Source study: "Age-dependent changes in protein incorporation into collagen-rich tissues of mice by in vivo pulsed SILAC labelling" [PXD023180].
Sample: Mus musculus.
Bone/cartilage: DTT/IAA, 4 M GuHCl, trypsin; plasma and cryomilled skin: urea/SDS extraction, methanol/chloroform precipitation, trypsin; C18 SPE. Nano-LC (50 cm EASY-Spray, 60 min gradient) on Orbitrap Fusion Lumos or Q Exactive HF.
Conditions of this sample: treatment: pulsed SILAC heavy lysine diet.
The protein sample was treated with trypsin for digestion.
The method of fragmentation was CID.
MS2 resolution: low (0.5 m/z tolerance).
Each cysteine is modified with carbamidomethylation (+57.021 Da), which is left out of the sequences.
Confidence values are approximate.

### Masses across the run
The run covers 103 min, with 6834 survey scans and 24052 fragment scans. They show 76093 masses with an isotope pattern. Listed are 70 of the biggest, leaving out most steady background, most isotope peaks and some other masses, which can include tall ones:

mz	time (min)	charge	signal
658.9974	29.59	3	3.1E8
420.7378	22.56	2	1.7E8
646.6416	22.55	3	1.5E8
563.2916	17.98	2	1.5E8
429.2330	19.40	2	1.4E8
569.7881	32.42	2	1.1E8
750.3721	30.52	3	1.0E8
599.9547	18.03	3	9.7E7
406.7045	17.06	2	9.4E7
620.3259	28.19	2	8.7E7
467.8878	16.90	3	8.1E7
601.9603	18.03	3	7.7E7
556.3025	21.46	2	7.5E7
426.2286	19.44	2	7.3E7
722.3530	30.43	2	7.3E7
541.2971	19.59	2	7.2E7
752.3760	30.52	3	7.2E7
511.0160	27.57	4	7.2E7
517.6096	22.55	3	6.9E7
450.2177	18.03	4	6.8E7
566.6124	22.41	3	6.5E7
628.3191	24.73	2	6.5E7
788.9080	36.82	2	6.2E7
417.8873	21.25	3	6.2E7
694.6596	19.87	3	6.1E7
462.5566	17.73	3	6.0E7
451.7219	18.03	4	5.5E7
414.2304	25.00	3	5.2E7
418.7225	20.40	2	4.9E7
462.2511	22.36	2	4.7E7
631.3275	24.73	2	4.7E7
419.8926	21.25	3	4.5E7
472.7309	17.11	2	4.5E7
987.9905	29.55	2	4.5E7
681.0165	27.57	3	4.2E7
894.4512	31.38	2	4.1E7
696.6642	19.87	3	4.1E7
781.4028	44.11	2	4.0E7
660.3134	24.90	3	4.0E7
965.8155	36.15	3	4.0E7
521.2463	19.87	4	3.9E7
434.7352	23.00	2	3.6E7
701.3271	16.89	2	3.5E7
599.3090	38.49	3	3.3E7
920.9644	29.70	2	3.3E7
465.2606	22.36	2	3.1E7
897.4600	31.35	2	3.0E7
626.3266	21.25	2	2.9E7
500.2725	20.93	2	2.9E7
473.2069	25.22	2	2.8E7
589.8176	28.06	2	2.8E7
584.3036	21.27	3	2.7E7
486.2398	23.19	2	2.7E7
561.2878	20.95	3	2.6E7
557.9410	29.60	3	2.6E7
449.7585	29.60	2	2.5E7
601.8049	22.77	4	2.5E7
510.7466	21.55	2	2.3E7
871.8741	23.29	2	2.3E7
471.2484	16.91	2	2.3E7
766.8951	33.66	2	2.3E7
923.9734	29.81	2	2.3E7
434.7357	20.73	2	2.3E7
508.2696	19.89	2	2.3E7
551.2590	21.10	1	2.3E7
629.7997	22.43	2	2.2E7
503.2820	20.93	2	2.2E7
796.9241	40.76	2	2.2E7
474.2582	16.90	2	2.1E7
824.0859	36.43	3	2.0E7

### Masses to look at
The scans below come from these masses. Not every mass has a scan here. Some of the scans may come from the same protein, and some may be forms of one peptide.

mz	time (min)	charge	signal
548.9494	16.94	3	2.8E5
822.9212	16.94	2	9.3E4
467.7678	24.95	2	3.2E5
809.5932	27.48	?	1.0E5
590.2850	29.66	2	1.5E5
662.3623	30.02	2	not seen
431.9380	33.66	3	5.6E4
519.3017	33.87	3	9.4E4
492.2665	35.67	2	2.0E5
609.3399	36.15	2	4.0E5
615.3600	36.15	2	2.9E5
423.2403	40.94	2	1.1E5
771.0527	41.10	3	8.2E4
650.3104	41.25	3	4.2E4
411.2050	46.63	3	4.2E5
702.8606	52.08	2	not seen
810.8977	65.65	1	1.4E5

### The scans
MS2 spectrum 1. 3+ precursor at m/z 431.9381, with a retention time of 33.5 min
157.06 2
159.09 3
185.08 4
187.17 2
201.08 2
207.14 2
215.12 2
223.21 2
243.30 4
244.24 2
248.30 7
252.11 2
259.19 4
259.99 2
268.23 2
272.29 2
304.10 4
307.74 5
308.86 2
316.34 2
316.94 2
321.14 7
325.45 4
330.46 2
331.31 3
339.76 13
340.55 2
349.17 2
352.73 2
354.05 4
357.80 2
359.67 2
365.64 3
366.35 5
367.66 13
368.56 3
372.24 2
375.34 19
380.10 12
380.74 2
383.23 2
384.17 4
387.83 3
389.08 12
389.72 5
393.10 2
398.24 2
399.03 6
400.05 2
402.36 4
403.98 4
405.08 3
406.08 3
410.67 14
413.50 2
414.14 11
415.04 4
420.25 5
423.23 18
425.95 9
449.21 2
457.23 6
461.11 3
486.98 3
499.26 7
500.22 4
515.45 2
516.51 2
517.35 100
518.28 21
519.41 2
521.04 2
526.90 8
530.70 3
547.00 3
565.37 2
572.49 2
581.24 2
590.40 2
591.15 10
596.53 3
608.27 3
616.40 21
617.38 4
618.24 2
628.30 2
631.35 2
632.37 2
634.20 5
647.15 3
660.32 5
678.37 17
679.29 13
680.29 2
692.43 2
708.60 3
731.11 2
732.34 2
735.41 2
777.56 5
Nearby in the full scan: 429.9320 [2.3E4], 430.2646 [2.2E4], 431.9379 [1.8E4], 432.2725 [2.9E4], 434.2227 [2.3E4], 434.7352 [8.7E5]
Ion assignments: 420.25 y4, 517.35 y5, 616.40 y6, 591.15 y11^2+, 678.37 b6, 339.76 b6^2+, 777.56 b7, 389.08 b7^2+, 425.95 precursor-H2O^3+, 518.28 y5 isotope, 617.38 y6 isotope
Peptide matches: {"LK(+6)SVP(ox)MVPPGIK(+6)": "very low, 30%", "LK(+6)SVPM(ox)VPPGIK(+6)": "very low, 25%", "something unlisted": "low, 45%"}
The doubt is over which residue is modified.

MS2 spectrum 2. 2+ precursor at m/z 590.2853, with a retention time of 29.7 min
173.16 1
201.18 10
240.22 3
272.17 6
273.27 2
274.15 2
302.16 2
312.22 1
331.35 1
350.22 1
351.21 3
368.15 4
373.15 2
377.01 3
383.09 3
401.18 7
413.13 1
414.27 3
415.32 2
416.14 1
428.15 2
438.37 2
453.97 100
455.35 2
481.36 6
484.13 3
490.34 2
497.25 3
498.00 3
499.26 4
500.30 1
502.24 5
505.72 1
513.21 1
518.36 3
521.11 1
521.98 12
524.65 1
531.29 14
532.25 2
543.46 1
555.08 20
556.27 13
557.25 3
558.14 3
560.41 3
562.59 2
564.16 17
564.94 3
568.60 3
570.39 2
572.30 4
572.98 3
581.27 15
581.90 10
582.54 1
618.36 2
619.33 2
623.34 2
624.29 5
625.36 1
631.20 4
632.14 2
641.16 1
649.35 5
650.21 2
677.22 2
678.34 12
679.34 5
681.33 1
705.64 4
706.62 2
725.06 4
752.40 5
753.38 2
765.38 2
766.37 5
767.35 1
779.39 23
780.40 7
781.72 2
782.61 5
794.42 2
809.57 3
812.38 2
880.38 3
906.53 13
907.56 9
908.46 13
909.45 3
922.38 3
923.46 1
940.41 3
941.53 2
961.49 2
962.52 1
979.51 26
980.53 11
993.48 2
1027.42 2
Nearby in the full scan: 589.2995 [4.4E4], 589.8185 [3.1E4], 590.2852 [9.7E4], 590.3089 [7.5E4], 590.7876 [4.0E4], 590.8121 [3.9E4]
Ion assignments: 240.22 y2, 368.15 y3, 531.29 y4, 678.34 y5, 779.39 y6, 908.46 y7, 979.51 y8, 490.34 y8^2+, 555.08 y9^2+, 201.18 b2, 272.17 b3, 401.18 b4, 502.24 b5, 649.35 b6, 812.38 b7, 940.41 b8, 351.21 y3-NH3, 383.09 b4-H2O, 484.13 b5-H2O, 631.20 b6-H2O, 922.38 b8-H2O, 581.27 precursor-H2O^2+, 532.25 y4 isotope, 632.14 b6-H2O isotope, 650.21 b6 isotope, 679.34 y5 isotope, 780.40 y6 isotope, 909.45 y7 isotope, 941.53 b8 isotope, 980.53 y8 isotope
Peptide matches: {"AEAETFYQSK(+6)": "very high, 99%"}

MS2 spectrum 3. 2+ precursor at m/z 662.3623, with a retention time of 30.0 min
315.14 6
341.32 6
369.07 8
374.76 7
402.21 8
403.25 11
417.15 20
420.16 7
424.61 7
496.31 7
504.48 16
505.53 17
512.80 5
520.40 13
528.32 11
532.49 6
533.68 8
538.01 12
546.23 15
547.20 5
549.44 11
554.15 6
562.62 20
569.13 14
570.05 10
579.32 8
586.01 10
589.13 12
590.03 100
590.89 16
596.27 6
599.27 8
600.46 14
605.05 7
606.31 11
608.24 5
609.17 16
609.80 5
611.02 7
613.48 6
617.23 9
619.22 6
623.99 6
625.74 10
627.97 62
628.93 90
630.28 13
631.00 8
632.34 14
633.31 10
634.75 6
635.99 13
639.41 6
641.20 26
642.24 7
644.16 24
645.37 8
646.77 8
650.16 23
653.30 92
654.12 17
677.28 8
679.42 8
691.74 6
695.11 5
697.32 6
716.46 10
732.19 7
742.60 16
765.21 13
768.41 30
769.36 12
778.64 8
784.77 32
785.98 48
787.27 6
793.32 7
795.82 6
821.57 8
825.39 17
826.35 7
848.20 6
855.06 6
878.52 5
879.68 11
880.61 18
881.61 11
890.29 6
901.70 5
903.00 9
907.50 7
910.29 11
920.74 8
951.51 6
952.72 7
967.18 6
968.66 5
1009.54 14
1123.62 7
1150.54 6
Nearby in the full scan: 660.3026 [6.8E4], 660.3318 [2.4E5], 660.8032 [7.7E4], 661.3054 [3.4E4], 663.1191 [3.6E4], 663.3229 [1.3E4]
Ion assignments: none made
Peptide matches: unknown

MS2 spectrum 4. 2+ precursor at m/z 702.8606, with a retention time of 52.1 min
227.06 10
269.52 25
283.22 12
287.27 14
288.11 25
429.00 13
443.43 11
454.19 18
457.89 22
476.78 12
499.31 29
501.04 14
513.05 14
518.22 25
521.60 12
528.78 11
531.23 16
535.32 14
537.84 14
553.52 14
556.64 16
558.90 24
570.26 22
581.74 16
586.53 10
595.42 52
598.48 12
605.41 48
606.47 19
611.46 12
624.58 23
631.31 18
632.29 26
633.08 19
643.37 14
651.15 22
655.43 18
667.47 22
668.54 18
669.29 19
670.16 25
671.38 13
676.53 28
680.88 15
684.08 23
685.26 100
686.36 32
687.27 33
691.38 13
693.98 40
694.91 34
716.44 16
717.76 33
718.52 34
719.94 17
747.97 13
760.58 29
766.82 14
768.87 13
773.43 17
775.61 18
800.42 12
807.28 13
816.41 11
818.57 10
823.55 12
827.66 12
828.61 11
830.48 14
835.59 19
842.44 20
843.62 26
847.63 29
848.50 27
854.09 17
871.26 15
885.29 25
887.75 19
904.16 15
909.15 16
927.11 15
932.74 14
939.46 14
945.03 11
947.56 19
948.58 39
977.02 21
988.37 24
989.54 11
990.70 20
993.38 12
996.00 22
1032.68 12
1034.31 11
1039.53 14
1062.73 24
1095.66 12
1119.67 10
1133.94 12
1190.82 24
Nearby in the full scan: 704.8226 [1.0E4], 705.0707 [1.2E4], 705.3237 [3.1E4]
Ion assignments: 518.22 y4, 605.41 y5, 718.52 y6, 847.63 y7, 948.58 y8, 1062.73 y9, 687.27 b6, 800.42 b7, 669.29 b6-H2O, 693.98 precursor-H2O^2+, 606.47 y5 isotope
Peptide matches: {"LDNNTELSFFAK(+6)": "moderate, 80%", "something unlisted": "very low, 20%"}

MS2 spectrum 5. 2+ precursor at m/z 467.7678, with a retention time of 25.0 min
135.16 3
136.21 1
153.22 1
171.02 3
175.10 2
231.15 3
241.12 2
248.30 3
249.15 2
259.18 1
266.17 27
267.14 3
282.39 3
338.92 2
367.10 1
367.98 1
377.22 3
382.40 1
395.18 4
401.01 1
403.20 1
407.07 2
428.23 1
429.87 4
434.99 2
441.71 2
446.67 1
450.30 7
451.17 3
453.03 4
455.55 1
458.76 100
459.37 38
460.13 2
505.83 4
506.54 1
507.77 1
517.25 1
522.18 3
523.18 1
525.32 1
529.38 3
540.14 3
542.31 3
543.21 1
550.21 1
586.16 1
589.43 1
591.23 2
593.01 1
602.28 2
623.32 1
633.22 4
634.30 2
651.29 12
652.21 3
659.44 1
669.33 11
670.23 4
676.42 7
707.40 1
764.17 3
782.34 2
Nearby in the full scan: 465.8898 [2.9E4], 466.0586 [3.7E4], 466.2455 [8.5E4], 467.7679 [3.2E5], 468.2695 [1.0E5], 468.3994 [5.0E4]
Ion assignments: 266.17 y2, 395.18 y3, 529.38 y4, 676.42 y5, 540.14 b4, 669.33 b5, 135.16 y1-H2O, 377.22 y3-H2O, 522.18 b4-H2O, 651.29 b5-H2O, 231.15 a2, 458.76 precursor-H2O^2+, 670.23 b5 isotope
Peptide matches: {"EEFK(+6)ELK(+6)": "very high, 99%"}

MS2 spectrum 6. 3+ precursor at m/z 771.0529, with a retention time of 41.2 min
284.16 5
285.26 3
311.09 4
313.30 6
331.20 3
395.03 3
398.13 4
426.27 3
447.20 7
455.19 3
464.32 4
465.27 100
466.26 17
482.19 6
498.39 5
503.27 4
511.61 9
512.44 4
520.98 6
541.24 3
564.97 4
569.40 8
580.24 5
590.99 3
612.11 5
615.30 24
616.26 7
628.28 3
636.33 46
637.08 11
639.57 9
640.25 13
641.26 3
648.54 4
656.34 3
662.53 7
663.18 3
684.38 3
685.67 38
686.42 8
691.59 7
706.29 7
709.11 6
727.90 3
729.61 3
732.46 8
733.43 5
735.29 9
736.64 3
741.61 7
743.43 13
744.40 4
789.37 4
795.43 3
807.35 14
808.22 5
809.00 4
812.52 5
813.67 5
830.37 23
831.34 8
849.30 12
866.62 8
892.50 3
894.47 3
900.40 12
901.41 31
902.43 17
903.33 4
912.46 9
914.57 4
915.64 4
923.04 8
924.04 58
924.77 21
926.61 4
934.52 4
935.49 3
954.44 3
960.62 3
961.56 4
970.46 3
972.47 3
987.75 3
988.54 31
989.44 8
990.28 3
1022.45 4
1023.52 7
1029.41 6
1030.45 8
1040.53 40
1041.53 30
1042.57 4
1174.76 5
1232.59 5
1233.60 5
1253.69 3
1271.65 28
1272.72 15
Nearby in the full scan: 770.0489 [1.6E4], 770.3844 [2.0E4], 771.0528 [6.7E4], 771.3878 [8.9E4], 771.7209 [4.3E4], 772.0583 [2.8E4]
Ion assignments: 465.27 y5, 580.24 y6, 743.43 y7, 830.37 y8, 901.41 y9, 988.54 y10, 1271.65 y12, 636.33 y12^2+, 849.30 y16^2+, 615.30 b5, 912.46 b8, 1040.53 b9, 866.62 b15^2+, 924.04 b16^2+, 972.47 b17^2+, 447.20 y5-H2O, 894.47 b8-H2O, 1023.52 b9-NH3, 466.26 y5 isotope, 616.26 b5 isotope, 744.40 y7 isotope, 831.34 y8 isotope, 902.43 y9 isotope, 989.44 y10 isotope, 1041.53 b9 isotope, 1272.72 y12 isotope
Peptide matches: {"DIK(+6)HDPSLQPWSASYDPGSAK(+6)": "very high, 99%"}

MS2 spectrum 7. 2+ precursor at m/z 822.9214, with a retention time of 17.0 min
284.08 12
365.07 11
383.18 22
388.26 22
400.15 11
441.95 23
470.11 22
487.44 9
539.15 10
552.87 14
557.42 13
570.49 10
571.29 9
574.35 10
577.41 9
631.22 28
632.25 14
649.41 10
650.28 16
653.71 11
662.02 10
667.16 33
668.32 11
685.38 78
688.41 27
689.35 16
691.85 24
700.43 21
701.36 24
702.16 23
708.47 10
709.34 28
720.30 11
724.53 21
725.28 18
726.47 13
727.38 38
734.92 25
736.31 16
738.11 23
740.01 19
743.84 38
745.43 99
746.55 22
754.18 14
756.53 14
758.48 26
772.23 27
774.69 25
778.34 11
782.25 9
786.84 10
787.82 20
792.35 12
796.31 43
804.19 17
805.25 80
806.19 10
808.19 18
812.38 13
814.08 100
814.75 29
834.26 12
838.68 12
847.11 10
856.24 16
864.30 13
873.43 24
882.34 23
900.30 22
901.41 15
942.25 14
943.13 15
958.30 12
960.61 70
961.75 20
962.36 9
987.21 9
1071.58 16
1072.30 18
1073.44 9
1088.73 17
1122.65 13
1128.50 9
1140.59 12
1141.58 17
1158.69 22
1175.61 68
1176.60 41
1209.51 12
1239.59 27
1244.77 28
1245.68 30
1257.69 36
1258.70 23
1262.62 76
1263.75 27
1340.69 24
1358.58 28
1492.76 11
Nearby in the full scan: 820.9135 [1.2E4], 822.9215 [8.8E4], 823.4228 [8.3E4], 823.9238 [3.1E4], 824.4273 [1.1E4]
Ion assignments: 388.26 y3, 487.44 y4, 574.35 y5, 688.41 y7, 745.43 y8, 873.43 y9, 960.61 y10, 1088.73 y11, 1175.61 y12, 1262.62 y13, 700.43 y14^2+, 743.84 y15^2+, 383.18 b4, 470.11 b5, 685.38 b7, 772.23 b8, 900.30 b9, 1257.69 b14, 1358.58 b15, 1492.76 b16, 365.07 b4-H2O, 539.15 b6-H2O, 667.16 b7-H2O, 882.34 b9-H2O, 1239.59 b14-H2O, 814.08 precursor-H2O^2+, 746.55 y8 isotope, 901.41 b9 isotope, 961.75 y10 isotope, 1176.60 y12 isotope, 1258.70 b14 isotope, 1263.75 y13 isotope
Peptide matches: {"ASSHSSQSQGGGSVTK(+6)K(+6)": "very high, 99%"}

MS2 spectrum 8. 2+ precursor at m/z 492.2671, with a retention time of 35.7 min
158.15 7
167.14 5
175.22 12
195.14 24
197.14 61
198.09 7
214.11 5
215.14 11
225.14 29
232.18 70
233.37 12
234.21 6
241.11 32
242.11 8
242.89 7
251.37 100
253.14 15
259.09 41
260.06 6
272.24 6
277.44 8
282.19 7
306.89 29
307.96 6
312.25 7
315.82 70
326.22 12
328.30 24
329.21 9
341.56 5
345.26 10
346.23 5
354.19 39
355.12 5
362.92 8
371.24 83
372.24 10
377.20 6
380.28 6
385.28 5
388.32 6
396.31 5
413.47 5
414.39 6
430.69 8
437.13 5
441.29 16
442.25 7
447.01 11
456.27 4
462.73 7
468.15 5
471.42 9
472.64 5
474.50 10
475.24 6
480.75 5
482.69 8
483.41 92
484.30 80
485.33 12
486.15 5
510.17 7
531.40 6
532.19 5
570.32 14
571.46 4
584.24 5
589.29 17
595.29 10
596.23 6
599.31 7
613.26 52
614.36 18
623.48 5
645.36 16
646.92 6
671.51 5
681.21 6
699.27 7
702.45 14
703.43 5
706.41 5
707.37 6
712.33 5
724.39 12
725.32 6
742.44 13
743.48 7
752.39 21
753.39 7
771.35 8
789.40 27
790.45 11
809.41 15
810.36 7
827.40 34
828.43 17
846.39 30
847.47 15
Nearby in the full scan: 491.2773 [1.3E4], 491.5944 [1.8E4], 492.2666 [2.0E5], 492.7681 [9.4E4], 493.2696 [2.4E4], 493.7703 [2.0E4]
Ion assignments: 175.22 y1, 232.18 y2, 474.50 y4, 315.82 y5^2+, 241.11 b2, 354.19 b3, 510.17 b4, 623.48 b5, 752.39 b6, 809.41 b7, 158.15 y1-NH3, 214.11 y2-H2O, 215.14 y2-NH3, 456.27 y4-H2O, 326.22 a3, 483.41 precursor-H2O^2+, 355.12 b3 isotope, 753.39 b6 isotope, 810.36 b7 isotope
Peptide matches: {"(pyro)-QELRLEGR": "very high, 99%"}

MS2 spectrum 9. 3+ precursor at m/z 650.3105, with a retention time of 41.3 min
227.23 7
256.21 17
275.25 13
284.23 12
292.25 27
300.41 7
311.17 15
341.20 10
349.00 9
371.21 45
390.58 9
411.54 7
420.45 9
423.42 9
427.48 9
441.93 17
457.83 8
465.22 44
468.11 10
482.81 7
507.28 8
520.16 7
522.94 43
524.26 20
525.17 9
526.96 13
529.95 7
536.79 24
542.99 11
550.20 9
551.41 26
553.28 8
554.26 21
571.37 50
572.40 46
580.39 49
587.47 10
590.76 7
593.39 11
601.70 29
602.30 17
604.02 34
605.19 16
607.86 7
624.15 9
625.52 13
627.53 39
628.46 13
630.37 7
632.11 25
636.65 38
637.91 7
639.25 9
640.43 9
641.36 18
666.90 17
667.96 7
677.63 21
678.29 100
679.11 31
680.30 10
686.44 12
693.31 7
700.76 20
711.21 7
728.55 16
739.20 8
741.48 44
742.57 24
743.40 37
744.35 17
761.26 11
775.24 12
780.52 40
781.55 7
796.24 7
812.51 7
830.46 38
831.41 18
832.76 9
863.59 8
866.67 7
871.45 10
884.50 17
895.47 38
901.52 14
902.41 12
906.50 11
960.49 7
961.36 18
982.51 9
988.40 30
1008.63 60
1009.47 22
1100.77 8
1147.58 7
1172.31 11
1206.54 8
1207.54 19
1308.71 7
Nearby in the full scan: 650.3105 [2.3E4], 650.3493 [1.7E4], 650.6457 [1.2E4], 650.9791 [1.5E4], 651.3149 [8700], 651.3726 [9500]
Relative to scan 6, the neutral mass is about 362.23 Da lighter. The peaks in common include scan 6's y5, y6, y7, y8, y9, y10 and y12^2+. Moved by the same mass: scan 6's b8 to 550.20 (b5 here), b9 to 678.29 (b6 here).
Ion assignments: 311.17 y3, 465.22 y5, 580.39 y6, 743.40 y7, 830.46 y8, 901.52 y9, 988.40 y10, 636.65 y12^2+, 700.76 y13^2+, 906.50 y17^2+, 550.20 b5, 678.29 b6, 775.24 b7, 961.36 b8, 1206.54 b11, 604.02 b11^2+, 863.59 b16^2+, 812.51 y8-H2O, 551.41 b10-H2O^2+, 679.11 b6 isotope, 744.35 y7 isotope, 831.41 y8 isotope
Peptide matches: {"HDPSLQPWSASYDPGSAK(+6)": "very high, 99%"}

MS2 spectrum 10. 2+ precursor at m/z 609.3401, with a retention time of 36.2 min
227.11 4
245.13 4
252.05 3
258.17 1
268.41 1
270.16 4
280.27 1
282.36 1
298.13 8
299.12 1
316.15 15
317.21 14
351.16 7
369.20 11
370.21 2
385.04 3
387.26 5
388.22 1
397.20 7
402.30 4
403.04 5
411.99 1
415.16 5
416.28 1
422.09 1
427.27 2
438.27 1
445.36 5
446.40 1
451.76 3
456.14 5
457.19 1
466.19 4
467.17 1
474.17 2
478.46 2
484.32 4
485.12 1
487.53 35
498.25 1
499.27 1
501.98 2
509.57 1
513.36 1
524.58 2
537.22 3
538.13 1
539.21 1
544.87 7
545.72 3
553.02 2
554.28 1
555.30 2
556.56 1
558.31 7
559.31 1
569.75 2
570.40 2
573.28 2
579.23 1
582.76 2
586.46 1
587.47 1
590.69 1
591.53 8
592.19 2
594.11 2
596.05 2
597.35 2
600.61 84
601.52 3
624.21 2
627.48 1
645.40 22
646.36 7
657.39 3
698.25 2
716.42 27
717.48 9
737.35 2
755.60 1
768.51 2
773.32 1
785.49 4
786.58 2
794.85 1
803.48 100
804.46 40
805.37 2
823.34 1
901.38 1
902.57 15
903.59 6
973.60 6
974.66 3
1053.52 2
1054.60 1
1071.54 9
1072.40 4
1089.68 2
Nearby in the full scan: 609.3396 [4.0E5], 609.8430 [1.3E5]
Ion assignments: 317.21 y3, 445.36 y4, 558.31 y5, 645.40 y6, 716.42 y7, 803.48 y8, 402.30 y8^2+, 902.57 y9, 973.60 y10, 487.53 y10^2+, 544.87 y11^2+, 245.13 b2, 316.15 b3, 415.16 b4, 573.28 b6, 1071.54 b11, 785.49 y8-H2O, 227.11 b2-H2O, 298.13 b3-H2O, 397.20 b4-H2O, 484.32 b5-H2O, 387.26 a4, 600.61 precursor-H2O^2+, 416.28 b4 isotope, 446.40 y4 isotope, 485.12 b5-H2O isotope, 559.31 y5 isotope, 646.36 y6 isotope, 717.48 y7 isotope, 786.58 y8-H2O isotope, 804.46 y8 isotope, 903.59 y9 isotope, 974.66 y10 isotope, 1072.40 b11 isotope
Peptide matches: {"EDAVSASLKGLK": "very high, 99%"}

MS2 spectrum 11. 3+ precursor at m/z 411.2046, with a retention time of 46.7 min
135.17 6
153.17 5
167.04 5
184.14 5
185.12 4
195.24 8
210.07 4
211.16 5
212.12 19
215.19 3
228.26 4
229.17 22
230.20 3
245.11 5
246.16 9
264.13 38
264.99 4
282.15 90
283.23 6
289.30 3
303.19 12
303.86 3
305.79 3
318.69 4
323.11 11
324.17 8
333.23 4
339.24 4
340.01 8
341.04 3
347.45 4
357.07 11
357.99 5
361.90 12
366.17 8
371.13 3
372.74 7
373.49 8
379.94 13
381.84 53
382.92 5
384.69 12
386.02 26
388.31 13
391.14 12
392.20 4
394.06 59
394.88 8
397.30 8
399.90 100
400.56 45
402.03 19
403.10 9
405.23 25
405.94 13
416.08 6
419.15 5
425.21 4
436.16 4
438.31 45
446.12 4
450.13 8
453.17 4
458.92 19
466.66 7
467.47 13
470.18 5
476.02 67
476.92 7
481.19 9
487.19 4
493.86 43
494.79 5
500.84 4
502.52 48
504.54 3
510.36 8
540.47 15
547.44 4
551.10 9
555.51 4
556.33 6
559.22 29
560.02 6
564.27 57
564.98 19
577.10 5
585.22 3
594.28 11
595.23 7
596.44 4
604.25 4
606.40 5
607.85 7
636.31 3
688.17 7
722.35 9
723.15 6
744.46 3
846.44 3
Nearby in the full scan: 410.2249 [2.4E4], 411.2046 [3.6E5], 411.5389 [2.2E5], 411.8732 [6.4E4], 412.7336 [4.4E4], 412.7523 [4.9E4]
Ion assignments: 153.17 y1, 282.15 y2, 397.30 y3, 510.36 y4, 381.84 y6^2+, 438.31 y7^2+, 502.52 y8^2+, 559.22 y9^2+, 229.17 b2, 357.07 b3, 470.18 b4, 585.22 b5, 722.35 b6, 361.90 b6^2+, 476.02 b8^2+, 540.47 b9^2+, 212.12 b2-NH3, 405.23 precursor-H2O^3+
Peptide matches: {"NNQIDHIDEK(+6)": "very high, 99%"}

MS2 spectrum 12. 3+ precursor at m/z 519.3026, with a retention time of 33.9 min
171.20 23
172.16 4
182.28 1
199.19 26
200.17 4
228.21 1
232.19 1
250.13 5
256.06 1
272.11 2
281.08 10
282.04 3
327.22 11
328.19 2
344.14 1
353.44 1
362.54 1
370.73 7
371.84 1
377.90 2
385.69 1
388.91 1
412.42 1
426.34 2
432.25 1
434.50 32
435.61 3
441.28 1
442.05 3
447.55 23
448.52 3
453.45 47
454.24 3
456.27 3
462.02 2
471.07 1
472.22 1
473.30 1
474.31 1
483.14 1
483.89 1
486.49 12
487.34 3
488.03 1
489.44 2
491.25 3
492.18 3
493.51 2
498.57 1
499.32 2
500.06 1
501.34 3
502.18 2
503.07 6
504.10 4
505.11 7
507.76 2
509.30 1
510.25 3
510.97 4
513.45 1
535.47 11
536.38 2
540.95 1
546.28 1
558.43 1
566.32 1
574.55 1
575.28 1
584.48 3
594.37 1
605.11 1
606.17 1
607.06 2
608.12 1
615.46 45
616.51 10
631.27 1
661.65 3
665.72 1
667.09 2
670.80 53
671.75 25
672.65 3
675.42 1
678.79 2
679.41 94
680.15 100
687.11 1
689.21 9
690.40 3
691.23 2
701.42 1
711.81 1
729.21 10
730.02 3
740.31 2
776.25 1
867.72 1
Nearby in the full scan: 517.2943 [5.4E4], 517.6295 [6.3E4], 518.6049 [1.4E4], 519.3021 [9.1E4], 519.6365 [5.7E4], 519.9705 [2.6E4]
Ion assignments: 250.13 y2, 584.48 y5, 377.90 y7^2+, 434.50 y8^2+, 535.47 y10^2+, 615.46 y11^2+, 679.41 y12^2+, 453.45 y12^3+, 729.21 y13^2+, 199.19 b2, 327.22 b3, 689.21 b6, 171.20 a2, 486.49 y13^3+ or b9^2+, 690.40 b6 isotope
Peptide matches: {"VVQCSDLGLK(+6)TVPK(+6)": "very high, 99%"}

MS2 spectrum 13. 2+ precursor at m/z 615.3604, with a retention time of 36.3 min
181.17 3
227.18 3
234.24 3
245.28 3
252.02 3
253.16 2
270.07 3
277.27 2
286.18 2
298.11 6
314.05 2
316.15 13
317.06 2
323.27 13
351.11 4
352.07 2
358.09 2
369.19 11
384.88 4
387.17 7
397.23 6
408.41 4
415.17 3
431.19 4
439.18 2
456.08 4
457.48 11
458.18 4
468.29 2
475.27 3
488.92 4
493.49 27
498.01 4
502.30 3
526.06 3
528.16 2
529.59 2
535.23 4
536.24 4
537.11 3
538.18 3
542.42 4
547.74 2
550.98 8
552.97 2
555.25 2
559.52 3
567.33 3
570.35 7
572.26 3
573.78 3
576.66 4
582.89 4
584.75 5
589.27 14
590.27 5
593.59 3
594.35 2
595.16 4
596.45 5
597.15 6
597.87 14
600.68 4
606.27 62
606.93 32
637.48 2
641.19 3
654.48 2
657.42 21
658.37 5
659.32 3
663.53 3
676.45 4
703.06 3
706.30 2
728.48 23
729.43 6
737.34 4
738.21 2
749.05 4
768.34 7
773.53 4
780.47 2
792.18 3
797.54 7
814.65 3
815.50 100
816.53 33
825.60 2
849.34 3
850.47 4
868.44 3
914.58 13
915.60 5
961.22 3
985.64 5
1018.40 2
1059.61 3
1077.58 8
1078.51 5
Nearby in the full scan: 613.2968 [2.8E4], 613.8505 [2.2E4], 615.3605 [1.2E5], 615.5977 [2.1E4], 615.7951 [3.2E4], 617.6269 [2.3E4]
Relative to scan 10, this peptide measures about 12.04 Da heavier. The peaks in common include scan 10's b3 and b4. Shifted by that mass: that scan's y4 to 457.48, y5 to 570.35, y6 to 657.42, y7 to 728.48, y8 to 815.50.
Ion assignments: 323.27 y3, 457.48 y4, 570.35 y5, 657.42 y6, 728.48 y7, 815.50 y8, 914.58 y9, 985.64 y10, 493.49 y10^2+, 316.15 b3, 415.17 b4, 1077.58 b11, 797.54 y8-H2O, 298.11 b3-H2O, 397.23 b4-H2O, 555.25 b6-H2O, 1059.61 b11-H2O, 387.17 a4, 606.27 precursor-H2O^2+, 658.37 y6 isotope, 729.43 y7 isotope, 816.53 y8 isotope, 915.60 y9 isotope, 1078.51 b11 isotope
Peptide matches: {"EDAVSASLK(+6)GLK(+6)": "very high, 99%"}

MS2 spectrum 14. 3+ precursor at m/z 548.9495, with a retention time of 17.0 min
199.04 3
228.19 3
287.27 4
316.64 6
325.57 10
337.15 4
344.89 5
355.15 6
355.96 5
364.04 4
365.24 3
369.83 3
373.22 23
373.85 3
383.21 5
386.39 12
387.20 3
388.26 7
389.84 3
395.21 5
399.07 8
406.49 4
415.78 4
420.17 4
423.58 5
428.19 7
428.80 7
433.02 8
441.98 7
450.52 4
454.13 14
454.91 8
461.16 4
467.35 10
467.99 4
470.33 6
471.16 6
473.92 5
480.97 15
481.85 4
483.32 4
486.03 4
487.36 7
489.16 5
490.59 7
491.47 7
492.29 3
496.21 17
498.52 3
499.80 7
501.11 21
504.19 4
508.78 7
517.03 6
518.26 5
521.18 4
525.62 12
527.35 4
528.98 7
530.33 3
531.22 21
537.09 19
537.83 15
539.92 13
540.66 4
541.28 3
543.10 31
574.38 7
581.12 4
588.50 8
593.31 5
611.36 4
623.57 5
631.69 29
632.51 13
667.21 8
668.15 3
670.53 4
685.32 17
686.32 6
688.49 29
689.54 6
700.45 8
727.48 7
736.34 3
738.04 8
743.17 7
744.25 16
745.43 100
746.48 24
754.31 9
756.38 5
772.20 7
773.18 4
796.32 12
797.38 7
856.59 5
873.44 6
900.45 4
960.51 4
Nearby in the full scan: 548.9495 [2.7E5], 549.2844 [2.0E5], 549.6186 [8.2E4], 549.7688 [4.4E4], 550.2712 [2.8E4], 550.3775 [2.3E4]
Same neutral mass as scan 7, at another charge and at about the same time. Shared peaks include that scan's b9, y3, y4, y5, y7, y8, y10 and y15^2+.
Ion assignments: 287.27 y2, 388.26 y3, 487.36 y4, 574.38 y5, 688.49 y7, 745.43 y8, 373.22 y8^2+, 960.51 y10, 480.97 y10^2+, 467.35 y14^3+, 744.25 y15^2+, 525.62 y16^3+, 383.21 b4, 685.32 b7, 900.45 b9, 667.21 b7-H2O, 754.31 b8-H2O, 631.69 y6 or y13^2+, 543.10 precursor-H2O^3+, 668.15 b7-H2O isotope, 686.32 b7 isotope, 689.54 y7 isotope, 746.48 y8 isotope
Peptide matches: {"ASSHSSQSQGGGSVTK(+6)K(+6)": "very high, 99%"}

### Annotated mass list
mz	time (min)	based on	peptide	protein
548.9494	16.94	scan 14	ASSHSSQSQGGGSVTK(+6)K(+6)	Lmna
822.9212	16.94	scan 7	ASSHSSQSQGGGSVTK(+6)K(+6)	Lmna
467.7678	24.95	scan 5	EEFK(+6)ELK(+6)	Lmna
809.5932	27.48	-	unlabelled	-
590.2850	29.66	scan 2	AEAETFYQSK(+6)	Krt1 (or a close relative)
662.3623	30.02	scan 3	unlabelled	-
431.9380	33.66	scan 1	LK(+6)SVP(ox)MVPPGIK(+6) (only a guess)	Lum, if the peptide is right
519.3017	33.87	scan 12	VVQCSDLGLK(+6)TVPK(+6)	Bgn
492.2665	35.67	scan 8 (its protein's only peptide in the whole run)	(pyro)-QELRLEGR	Sox8 (rests on one peptide)
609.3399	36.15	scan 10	EDAVSASLKGLK	Lum
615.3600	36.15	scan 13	EDAVSASLK(+6)GLK(+6)	Lum
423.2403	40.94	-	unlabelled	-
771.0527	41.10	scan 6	DIK(+6)HDPSLQPWSASYDPGSAK(+6)	Ca3
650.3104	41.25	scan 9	HDPSLQPWSASYDPGSAK(+6)	Ca3
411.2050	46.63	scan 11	NNQIDHIDEK(+6)	Lum
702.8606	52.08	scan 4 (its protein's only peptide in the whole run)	LDNNTELSFFAK(+6) (uncertain)	Idh1, if the peptide is right (rests on one peptide)
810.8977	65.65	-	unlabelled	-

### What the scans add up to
- Scans 5, 7 and 14: 2 peptides of Prelamin-A/C (Lmna, P48678). These scans cover residues 111-117 and 402-418 of its 665 residues.
- Scans 6 and 9: 2 peptides of Carbonic anhydrase 3 (Ca3, P16015). These scans cover residues 37-57 of its 260 residues.
- Scans 10, 11 and 13: 2 peptides of Lumican (Lum, P51885). These scans cover residues 75-84 and 173-184 of its 338 residues. Scan 1 may belong here too.